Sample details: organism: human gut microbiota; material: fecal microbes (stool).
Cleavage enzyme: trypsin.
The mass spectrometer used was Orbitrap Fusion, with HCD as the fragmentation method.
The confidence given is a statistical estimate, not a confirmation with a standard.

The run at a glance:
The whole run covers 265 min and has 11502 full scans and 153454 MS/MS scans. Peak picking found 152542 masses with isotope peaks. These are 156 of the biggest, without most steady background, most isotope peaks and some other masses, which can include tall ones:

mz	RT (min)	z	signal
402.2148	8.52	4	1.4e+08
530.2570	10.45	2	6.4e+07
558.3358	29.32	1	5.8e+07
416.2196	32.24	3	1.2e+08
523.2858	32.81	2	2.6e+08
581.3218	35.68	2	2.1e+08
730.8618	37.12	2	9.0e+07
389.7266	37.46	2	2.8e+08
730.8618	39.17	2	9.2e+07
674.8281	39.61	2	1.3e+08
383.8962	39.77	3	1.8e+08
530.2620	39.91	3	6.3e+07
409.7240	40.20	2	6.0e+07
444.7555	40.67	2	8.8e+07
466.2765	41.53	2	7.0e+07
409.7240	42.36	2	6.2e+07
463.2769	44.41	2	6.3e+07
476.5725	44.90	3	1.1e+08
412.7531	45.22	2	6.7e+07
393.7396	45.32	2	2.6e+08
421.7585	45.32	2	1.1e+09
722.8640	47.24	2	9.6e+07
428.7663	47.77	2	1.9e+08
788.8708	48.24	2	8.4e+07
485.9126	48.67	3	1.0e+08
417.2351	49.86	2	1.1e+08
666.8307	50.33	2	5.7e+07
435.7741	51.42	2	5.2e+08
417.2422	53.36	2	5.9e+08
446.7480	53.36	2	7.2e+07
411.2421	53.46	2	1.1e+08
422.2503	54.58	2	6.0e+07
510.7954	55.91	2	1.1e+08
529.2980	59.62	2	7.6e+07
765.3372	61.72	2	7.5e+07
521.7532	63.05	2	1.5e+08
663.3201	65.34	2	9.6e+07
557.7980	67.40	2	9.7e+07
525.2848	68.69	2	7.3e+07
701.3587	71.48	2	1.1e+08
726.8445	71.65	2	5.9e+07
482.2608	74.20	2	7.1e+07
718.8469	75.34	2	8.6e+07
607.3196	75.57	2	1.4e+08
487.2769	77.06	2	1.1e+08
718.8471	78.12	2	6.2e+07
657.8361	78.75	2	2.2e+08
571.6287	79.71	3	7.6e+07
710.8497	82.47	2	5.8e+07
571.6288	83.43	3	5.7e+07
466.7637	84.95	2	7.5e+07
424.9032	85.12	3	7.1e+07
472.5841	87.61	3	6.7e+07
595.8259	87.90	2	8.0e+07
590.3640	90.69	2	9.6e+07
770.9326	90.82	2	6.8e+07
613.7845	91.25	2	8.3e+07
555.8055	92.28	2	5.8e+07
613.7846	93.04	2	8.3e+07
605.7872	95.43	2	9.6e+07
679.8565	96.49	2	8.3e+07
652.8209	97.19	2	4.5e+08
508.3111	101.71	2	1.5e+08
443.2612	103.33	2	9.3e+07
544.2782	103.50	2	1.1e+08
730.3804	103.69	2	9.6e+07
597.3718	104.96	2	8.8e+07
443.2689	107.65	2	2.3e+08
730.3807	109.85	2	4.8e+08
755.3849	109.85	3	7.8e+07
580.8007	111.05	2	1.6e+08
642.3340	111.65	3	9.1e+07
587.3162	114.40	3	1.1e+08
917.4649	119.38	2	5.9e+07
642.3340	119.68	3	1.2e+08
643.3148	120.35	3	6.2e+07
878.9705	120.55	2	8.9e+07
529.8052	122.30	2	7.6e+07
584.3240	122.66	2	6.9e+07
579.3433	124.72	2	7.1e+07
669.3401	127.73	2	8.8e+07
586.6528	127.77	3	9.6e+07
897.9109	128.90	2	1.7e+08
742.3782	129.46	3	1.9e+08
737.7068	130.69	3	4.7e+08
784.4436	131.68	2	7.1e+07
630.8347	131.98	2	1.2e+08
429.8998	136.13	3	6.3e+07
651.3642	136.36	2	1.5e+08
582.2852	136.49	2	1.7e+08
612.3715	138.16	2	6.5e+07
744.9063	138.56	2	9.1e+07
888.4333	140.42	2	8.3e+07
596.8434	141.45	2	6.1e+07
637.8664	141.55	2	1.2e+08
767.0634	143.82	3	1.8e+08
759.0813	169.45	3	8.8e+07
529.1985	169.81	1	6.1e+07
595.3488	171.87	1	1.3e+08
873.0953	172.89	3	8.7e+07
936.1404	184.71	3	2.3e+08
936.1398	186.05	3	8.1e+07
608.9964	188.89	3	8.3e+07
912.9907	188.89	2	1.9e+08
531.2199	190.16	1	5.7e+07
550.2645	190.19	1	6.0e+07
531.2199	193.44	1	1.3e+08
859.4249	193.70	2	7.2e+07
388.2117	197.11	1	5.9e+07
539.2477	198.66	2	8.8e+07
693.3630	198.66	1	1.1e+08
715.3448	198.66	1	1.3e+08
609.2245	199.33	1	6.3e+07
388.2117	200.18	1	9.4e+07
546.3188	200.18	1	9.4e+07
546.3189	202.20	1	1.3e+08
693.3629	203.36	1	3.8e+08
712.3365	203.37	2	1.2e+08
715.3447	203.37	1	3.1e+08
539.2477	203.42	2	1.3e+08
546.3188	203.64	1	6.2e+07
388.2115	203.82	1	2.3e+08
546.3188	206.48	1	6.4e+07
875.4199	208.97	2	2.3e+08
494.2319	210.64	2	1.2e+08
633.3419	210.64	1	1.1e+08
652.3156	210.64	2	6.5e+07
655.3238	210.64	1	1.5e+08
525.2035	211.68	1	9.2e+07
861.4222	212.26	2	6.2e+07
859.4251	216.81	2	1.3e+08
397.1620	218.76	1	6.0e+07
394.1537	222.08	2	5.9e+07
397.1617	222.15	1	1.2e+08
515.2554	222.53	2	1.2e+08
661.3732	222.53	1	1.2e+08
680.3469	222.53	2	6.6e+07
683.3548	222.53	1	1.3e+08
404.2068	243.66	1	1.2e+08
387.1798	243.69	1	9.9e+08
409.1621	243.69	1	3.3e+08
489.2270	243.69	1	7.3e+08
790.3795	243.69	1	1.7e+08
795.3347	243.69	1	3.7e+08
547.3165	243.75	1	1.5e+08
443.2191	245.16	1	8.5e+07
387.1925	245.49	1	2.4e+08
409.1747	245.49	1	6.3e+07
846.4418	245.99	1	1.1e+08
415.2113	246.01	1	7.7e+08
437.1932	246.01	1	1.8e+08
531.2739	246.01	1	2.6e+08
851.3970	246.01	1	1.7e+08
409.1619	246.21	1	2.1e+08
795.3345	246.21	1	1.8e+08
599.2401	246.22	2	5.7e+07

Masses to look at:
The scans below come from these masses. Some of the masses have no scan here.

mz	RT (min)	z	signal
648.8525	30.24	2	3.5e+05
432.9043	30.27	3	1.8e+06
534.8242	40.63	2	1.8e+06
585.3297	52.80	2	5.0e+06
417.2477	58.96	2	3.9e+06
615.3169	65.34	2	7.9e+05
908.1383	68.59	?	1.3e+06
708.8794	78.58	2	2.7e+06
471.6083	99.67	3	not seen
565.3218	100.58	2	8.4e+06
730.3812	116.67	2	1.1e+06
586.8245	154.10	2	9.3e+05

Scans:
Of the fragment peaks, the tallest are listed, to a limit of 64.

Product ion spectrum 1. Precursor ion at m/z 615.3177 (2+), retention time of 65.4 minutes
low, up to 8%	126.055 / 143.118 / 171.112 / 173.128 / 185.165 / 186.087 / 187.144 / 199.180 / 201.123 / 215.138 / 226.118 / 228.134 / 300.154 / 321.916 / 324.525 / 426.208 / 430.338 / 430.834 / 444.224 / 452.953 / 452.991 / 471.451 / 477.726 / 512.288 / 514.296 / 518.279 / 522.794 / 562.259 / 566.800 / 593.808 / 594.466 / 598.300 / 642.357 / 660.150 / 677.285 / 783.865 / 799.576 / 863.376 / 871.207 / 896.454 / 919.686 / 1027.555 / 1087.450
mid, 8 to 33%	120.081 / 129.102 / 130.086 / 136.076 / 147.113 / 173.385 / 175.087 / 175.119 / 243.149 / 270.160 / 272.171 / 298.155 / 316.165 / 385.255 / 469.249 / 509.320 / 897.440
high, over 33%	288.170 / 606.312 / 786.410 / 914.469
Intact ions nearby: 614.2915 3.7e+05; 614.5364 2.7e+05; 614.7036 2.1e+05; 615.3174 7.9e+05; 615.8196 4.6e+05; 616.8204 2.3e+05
Likeliest peptide: unidentified

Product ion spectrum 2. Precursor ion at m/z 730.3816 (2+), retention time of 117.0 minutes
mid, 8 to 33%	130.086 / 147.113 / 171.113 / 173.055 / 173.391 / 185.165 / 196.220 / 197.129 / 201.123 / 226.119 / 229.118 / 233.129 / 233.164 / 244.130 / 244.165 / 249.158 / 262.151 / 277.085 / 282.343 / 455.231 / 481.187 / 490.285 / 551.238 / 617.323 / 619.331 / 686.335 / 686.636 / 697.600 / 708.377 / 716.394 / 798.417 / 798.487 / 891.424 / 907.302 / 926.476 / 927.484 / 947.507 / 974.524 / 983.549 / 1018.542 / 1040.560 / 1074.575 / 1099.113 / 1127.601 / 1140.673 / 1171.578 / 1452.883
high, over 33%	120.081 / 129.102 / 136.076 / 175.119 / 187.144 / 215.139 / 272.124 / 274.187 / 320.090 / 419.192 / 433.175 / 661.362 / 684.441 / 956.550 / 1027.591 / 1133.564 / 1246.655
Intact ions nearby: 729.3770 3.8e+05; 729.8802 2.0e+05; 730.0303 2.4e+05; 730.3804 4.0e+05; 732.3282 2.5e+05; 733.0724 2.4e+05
Likeliest peptide: [Carbamyl]-EM[Oxidation]LAGTNPVIISR
Estimated probability: 90%
What each peak is:
m/z 175.119: y1
m/z 262.151: y2
m/z 684.441: y6
m/z 798.487: y7
m/z 956.550: y9
m/z 1027.591: y10
m/z 1140.673: y11
m/z 173.055: b1
m/z 320.090: b2
m/z 433.175: b3

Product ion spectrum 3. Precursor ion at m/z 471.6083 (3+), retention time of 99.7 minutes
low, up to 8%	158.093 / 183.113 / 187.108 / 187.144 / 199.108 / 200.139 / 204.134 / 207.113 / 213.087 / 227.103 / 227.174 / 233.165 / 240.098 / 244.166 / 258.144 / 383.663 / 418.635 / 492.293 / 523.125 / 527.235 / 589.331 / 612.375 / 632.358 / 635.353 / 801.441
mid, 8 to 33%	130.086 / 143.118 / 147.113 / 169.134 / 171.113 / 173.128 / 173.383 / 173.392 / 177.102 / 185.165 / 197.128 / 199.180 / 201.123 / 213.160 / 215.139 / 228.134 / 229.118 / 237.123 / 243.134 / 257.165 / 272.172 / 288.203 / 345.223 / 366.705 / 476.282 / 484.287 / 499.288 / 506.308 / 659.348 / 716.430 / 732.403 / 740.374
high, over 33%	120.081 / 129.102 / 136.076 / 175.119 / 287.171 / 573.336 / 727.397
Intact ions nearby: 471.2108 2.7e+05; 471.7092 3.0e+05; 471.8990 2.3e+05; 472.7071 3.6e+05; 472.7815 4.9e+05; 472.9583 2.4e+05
Likeliest peptide: KEAGIIDLPSTLR
Estimated probability: 99%
What each peak is:
m/z 175.119: y1
m/z 288.203: y2
m/z 476.282: y4
m/z 573.336: y5
m/z 287.171: y5^2
m/z 801.441: y7
m/z 258.144: b2
m/z 499.288: b5
m/z 612.375: b6
m/z 727.397: b7
m/z 158.093: y1-NH3

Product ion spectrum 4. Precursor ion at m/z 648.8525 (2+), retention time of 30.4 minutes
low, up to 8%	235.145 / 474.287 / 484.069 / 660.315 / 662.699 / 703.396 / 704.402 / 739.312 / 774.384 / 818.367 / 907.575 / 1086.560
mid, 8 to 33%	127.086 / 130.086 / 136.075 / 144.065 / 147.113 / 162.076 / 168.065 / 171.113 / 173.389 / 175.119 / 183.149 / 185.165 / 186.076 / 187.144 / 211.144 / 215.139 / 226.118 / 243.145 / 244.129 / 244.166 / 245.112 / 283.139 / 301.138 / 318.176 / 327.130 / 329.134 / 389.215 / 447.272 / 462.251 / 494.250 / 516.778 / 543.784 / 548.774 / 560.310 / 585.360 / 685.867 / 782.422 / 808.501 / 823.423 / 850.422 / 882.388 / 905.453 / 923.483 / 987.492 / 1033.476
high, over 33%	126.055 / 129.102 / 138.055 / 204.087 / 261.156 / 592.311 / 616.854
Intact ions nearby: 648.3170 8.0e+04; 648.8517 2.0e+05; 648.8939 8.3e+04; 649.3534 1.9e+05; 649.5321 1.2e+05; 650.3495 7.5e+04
Likeliest peptide: IPVHM[Oxidation]VETINK
Estimated probability: 99%
What each peak is:
m/z 147.113: y1
m/z 261.156: y2
m/z 703.396: y6
m/z 987.492: y8
m/z 494.250: y8^2
m/z 1086.560: y9
m/z 543.784: y9^2
m/z 592.311: y10^2
m/z 211.144: b2
m/z 447.272: b4
m/z 129.102: y1-H2O
m/z 130.086: y1-NH3
m/z 243.145: y2-H2O
m/z 244.129: y2-NH3
m/z 462.251: y8-CH4SO^2
m/z 560.310: y10-CH4SO^2
m/z 905.453: b8-H2O
m/z 183.149: a2
m/z 616.854: prec-CH4SO^2

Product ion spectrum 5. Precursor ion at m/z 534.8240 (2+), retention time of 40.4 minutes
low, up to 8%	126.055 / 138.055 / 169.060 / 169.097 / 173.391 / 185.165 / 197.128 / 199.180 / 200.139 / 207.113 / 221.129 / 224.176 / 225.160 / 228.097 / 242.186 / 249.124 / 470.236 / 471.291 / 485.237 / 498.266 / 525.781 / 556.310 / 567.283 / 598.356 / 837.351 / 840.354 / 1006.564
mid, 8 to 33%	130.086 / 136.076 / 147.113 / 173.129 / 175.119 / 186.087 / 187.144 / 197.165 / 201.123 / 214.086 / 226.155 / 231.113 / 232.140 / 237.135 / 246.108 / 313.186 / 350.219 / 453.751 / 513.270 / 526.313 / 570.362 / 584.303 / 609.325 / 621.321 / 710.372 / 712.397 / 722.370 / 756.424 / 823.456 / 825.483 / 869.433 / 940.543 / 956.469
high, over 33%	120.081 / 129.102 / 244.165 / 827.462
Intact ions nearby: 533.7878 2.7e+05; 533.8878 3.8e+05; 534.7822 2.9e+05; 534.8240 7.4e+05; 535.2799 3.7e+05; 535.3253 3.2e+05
Likeliest peptide: KLQDINLPK
Estimated probability: 99%
What each peak is:
m/z 147.113: y1
m/z 244.165: y2
m/z 471.291: y4
m/z 827.462: y7
m/z 940.543: y8
m/z 242.186: b2
m/z 598.356: b5
m/z 712.397: b6
m/z 825.483: b7
m/z 129.102: y1-H2O
m/z 130.086: y1-NH3
m/z 226.155: y2-H2O
m/z 224.176: b2-H2O
m/z 225.160: b2-NH3
m/z 570.362: a5
m/z 526.313: prec-NH3^2

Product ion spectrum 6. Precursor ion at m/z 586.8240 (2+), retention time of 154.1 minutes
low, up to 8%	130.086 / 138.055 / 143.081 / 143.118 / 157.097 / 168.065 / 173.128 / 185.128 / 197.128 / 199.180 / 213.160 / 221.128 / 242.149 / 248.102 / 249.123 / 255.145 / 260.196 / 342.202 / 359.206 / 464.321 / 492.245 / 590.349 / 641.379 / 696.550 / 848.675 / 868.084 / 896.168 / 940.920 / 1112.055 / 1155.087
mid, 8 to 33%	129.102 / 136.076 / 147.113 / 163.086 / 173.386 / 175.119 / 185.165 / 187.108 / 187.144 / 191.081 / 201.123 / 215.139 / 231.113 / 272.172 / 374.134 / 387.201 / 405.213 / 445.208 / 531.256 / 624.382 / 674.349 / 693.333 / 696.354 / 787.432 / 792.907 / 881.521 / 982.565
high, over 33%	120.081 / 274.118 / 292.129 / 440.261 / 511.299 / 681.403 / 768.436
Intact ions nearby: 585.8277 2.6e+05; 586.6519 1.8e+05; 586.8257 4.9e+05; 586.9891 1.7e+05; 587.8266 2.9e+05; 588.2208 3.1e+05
Likeliest peptide: [Carbamyl]-FTLSGIAPAPR
Estimated probability: 90%
What each peak is:
m/z 175.119: y1
m/z 272.172: y2
m/z 440.261: y4
m/z 511.299: y5
m/z 624.382: y6
m/z 681.403: y7
m/z 768.436: y8
m/z 881.521: y9
m/z 982.565: y10
m/z 191.081: b1
m/z 292.129: b2
m/z 405.213: b3
m/z 492.245: b4
m/z 255.145: y2-NH3
m/z 274.118: b2-H2O
m/z 387.201: b3-H2O
m/z 531.256: b5-H2O
m/z 163.086: a1
m/z 173.128: int(LS-CO)
m/z 185.128: int(IA)
m/z 187.144: int(TL-CO)
m/z 197.128: int(TL-H2O)
m/z 201.123: int(LS)
m/z 215.139: int(TL)
m/z 242.149: int(GIA)
m/z 120.081: imm. F

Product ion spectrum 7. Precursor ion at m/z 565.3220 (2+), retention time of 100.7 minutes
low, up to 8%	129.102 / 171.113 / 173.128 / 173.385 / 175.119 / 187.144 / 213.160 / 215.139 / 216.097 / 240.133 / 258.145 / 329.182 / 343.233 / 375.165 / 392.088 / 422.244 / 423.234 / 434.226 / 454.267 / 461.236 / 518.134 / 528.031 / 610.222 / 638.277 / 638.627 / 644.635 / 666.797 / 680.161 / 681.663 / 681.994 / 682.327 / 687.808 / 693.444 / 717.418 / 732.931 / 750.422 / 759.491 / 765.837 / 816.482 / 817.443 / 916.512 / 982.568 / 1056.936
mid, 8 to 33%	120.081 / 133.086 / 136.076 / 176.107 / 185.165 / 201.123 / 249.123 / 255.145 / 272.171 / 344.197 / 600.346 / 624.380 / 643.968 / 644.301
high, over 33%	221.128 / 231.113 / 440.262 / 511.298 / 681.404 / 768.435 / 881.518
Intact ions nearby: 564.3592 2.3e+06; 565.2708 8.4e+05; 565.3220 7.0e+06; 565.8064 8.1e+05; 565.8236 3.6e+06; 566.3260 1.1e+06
Compared with scan 6, this peptide measures about 43.00 Da lighter. Recurring here: scan 6's y2, y4, y5, y6, y7, y8, y9 and y10. Shifted by that mass: that scan's b2 to 249.123.
Likeliest peptide: FTLSGIAPAPR
Estimated probability: 99%
What each peak is:
m/z 175.119: y1
m/z 272.171: y2
m/z 440.262: y4
m/z 511.298: y5
m/z 624.380: y6
m/z 681.404: y7
m/z 768.435: y8
m/z 881.518: y9
m/z 982.568: y10
m/z 249.123: b2
m/z 255.145: y2-NH3
m/z 423.234: y4-NH3
m/z 750.422: y8-H2O
m/z 231.113: b2-H2O
m/z 344.197: b3-H2O
m/z 221.128: a2
m/z 171.113: int(GI)
m/z 173.128: int(LS-CO)
m/z 187.144: int(TL-CO)
m/z 201.123: int(LS)
m/z 215.139: int(TL)
m/z 240.133: int(APA)
m/z 258.145: int(LSG)
m/z 329.182: int(SGIA)
m/z 120.081: imm. F

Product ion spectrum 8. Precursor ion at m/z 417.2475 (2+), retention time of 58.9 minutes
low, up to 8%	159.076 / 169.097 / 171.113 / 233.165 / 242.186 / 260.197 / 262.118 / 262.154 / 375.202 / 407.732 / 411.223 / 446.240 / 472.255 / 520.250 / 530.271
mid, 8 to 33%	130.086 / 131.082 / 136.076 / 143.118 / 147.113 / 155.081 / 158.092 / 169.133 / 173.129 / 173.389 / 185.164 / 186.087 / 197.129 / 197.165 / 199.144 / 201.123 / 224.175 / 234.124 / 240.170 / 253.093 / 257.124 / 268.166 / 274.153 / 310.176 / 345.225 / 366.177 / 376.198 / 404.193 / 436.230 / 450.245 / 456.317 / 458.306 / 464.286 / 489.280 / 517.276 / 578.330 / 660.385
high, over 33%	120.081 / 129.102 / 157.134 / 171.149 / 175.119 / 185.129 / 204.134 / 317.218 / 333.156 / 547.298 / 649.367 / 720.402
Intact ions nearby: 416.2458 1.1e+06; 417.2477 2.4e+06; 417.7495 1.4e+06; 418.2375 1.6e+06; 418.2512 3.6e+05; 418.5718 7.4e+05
Likeliest peptide: IAANFLGK
Estimated probability: 99%
What each peak is:
m/z 147.113: y1
m/z 204.134: y2
m/z 317.218: y3
m/z 464.286: y4
m/z 578.330: y5
m/z 649.367: y6
m/z 720.402: y7
m/z 185.129: b2
m/z 517.276: b5
m/z 129.102: y1-H2O
m/z 130.086: y1-NH3
m/z 157.134: a2
m/z 489.280: a5
m/z 257.124: int(AAN)
m/z 333.156: int(ANF)
m/z 375.202: int(NFL)
m/z 404.193: int(AANF)
m/z 446.240: int(ANFL)
m/z 120.081: imm. F

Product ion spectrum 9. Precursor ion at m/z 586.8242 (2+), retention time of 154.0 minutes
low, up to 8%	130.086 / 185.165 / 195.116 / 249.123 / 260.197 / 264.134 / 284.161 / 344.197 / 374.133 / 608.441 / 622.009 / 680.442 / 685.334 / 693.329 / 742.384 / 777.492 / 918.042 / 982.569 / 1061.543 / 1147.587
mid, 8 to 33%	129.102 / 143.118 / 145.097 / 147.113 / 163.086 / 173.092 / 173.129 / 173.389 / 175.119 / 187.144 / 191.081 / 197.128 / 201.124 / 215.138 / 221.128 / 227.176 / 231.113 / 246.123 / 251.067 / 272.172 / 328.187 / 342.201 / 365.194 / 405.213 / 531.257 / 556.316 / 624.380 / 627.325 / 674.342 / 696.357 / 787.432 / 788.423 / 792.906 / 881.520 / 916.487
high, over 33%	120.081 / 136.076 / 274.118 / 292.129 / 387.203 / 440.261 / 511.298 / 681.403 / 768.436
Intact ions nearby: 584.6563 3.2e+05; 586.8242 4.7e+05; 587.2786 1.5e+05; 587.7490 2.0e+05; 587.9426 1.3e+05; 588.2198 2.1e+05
Same precursor as scan 6 and at about the same time. The peaks in common include scan 6's y2, y4, y5, y6, y7, y8, y9 and y10.
Likeliest peptide: [Carbamyl]-FTLSGIAPAPR
Estimated probability: 85%
What each peak is:
m/z 175.119: y1
m/z 272.172: y2
m/z 440.261: y4
m/z 511.298: y5
m/z 624.380: y6
m/z 681.403: y7
m/z 768.436: y8
m/z 881.520: y9
m/z 982.569: y10
m/z 191.081: b1
m/z 292.129: b2
m/z 405.213: b3
m/z 274.118: b2-H2O
m/z 387.203: b3-H2O
m/z 531.257: b5-H2O
m/z 163.086: a1
m/z 264.134: a2
m/z 173.129: int(LS-CO)
m/z 187.144: int(TL-CO)
m/z 197.128: int(TL-H2O)
m/z 201.124: int(LS)
m/z 215.138: int(TL)
m/z 120.081: imm. F

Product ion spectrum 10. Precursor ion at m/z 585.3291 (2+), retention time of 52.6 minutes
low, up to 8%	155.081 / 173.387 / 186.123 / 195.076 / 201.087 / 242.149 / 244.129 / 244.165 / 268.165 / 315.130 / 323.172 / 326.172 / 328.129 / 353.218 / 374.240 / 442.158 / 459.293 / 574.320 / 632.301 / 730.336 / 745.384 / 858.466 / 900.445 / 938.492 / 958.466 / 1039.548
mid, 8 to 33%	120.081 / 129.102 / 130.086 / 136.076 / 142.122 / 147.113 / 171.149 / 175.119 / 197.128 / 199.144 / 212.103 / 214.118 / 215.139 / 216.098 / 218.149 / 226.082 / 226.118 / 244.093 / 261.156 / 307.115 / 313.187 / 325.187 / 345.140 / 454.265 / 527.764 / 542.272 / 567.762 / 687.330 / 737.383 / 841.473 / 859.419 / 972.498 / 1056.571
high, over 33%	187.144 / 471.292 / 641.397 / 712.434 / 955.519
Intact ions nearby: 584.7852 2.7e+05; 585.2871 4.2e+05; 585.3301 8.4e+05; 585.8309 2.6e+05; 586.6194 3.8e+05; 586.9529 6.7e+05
Likeliest peptide: TINEALNAVPK
Estimated probability: 95%
What each peak is:
m/z 147.113: y1
m/z 244.165: y2
m/z 641.397: y6
m/z 712.434: y7
m/z 841.473: y8
m/z 955.519: y9
m/z 215.139: b2
m/z 129.102: y1-H2O
m/z 130.086: y1-NH3
m/z 938.492: y9-NH3
m/z 197.128: b2-H2O
m/z 187.144: a2
m/z 268.165: int(AVP)
m/z 315.130: int(NEA)
Probable co-eluting peptide: NPGYYDIQAK/2 at m/z 584.78, with b2 212.103, y2 218.149, y4 459.293, y5 574.320, y6 737.383, y7 900.445

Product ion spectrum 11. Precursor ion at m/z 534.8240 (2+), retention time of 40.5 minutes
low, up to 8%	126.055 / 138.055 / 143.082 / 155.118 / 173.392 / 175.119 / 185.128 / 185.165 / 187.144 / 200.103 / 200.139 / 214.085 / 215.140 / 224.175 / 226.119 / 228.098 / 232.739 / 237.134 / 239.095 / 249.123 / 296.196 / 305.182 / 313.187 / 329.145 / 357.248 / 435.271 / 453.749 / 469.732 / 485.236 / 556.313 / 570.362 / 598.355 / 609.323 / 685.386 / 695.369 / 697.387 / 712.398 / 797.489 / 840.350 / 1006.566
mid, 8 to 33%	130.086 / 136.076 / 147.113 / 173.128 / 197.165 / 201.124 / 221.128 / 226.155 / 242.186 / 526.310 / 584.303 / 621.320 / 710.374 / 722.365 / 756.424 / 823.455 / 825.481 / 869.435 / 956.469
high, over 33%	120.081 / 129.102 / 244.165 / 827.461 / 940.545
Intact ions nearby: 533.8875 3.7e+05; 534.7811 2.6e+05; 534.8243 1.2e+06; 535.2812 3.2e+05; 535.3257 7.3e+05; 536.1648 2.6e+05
The same precursor as scan 5 and at about the same time. Shared peaks include that scan's b2, b5, b6, b7, y1, y2, y7 and y8.
Likeliest peptide: KLQDINLPK
Estimated probability: 99%
What each peak is:
m/z 147.113: y1
m/z 244.165: y2
m/z 357.248: y3
m/z 827.461: y7
m/z 940.545: y8
m/z 242.186: b2
m/z 598.355: b5
m/z 712.398: b6
m/z 825.481: b7
m/z 129.102: y1-H2O
m/z 130.086: y1-NH3
m/z 226.155: y2-H2O
m/z 224.175: b2-H2O
m/z 695.369: b6-NH3
m/z 570.362: a5
m/z 797.489: a7
m/z 526.310: prec-NH3^2

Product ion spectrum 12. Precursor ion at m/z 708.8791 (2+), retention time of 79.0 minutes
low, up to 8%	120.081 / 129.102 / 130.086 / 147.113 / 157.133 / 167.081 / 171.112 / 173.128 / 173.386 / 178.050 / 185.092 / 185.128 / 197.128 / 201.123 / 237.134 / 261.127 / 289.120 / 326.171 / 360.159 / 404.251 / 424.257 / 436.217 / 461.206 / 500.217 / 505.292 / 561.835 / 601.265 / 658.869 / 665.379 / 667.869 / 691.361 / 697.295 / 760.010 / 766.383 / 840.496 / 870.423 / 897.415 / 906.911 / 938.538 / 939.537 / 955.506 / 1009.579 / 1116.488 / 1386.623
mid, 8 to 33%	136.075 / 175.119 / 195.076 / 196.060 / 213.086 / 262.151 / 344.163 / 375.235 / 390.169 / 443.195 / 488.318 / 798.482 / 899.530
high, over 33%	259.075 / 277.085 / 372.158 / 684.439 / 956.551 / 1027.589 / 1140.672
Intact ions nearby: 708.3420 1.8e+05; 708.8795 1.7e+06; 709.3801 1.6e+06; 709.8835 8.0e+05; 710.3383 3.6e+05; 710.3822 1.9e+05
Compared with scan 2, the neutral mass is about 43.01 Da lighter. Shared peaks include that scan's y1, y2, y6, y7, y9, y10 and y11. Shifted by that mass: scan 2's b2 to 277.085, b3 to 390.169.
Likeliest peptide: EM[Oxidation]LAGTNPVIISR
Estimated probability: 99%
What each peak is:
m/z 175.119: y1
m/z 262.151: y2
m/z 375.235: y3
m/z 488.318: y4
m/z 684.439: y6
m/z 798.482: y7
m/z 899.530: y8
m/z 956.551: y9
m/z 1027.589: y10
m/z 1140.672: y11
m/z 277.085: b2
m/z 390.169: b3
m/z 461.206: b4
m/z 938.538: y9-H2O
m/z 1009.579: y10-H2O
m/z 505.292: y10-H2O^2
m/z 561.835: y11-H2O^2
m/z 213.086: b2-CH4SO
m/z 259.075: b2-H2O
m/z 326.171: b3-CH4SO
m/z 372.158: b3-H2O
m/z 443.195: b4-H2O
m/z 500.217: b5-H2O
m/z 601.265: b6-H2O
m/z 157.133: int(LA-CO)
m/z 173.128: int(IS-CO)
m/z 185.128: int(LA)
m/z 197.128: int(PV)
m/z 201.123: int(IS)
m/z 261.127: int(M[Oxidation]L)
m/z 424.257: int(NPVI)

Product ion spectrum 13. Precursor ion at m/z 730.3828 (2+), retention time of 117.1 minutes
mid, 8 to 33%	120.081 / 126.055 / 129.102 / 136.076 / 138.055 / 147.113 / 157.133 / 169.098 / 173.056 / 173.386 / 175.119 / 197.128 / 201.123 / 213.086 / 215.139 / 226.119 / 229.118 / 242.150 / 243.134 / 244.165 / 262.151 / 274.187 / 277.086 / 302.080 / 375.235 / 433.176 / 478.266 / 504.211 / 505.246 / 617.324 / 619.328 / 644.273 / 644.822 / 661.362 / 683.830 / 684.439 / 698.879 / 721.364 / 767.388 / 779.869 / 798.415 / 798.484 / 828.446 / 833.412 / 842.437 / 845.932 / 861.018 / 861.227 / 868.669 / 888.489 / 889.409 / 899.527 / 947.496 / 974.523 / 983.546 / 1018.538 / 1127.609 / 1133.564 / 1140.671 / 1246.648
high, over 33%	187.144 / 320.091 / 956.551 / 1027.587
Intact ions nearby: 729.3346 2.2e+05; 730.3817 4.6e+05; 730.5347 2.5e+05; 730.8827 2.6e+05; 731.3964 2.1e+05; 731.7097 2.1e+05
The same precursor as scan 2 and at about the same time. The peaks in common include scan 2's b3, y1, y2, y6, y7, y9, y10 and y11.
Likeliest peptide: [Carbamyl]-EM[Oxidation]LAGTNPVIISR
Estimated probability: 90%
What each peak is:
m/z 175.119: y1
m/z 262.151: y2
m/z 375.235: y3
m/z 684.439: y6
m/z 798.484: y7
m/z 899.527: y8
m/z 956.551: y9
m/z 1027.587: y10
m/z 1140.671: y11
m/z 173.056: b1
m/z 320.091: b2
m/z 433.176: b3
m/z 504.211: b4
m/z 302.080: b2-H2O
m/z 644.273: b6-H2O
m/z 242.150: int(LAG)

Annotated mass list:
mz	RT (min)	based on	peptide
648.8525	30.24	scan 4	IPVHM[Oxidation]VETINK
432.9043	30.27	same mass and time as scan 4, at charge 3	IPVHM[Oxidation]VETINK
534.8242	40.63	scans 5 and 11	KLQDINLPK
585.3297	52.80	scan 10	TINEALNAVPK
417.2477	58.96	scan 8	IAANFLGK
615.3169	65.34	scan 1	unknown
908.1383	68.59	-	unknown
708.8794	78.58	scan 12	EM[Oxidation]LAGTNPVIISR
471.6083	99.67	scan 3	KEAGIIDLPSTLR
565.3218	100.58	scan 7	FTLSGIAPAPR
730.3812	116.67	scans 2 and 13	[Carbamyl]-EM[Oxidation]LAGTNPVIISR
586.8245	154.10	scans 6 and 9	[Carbamyl]-FTLSGIAPAPR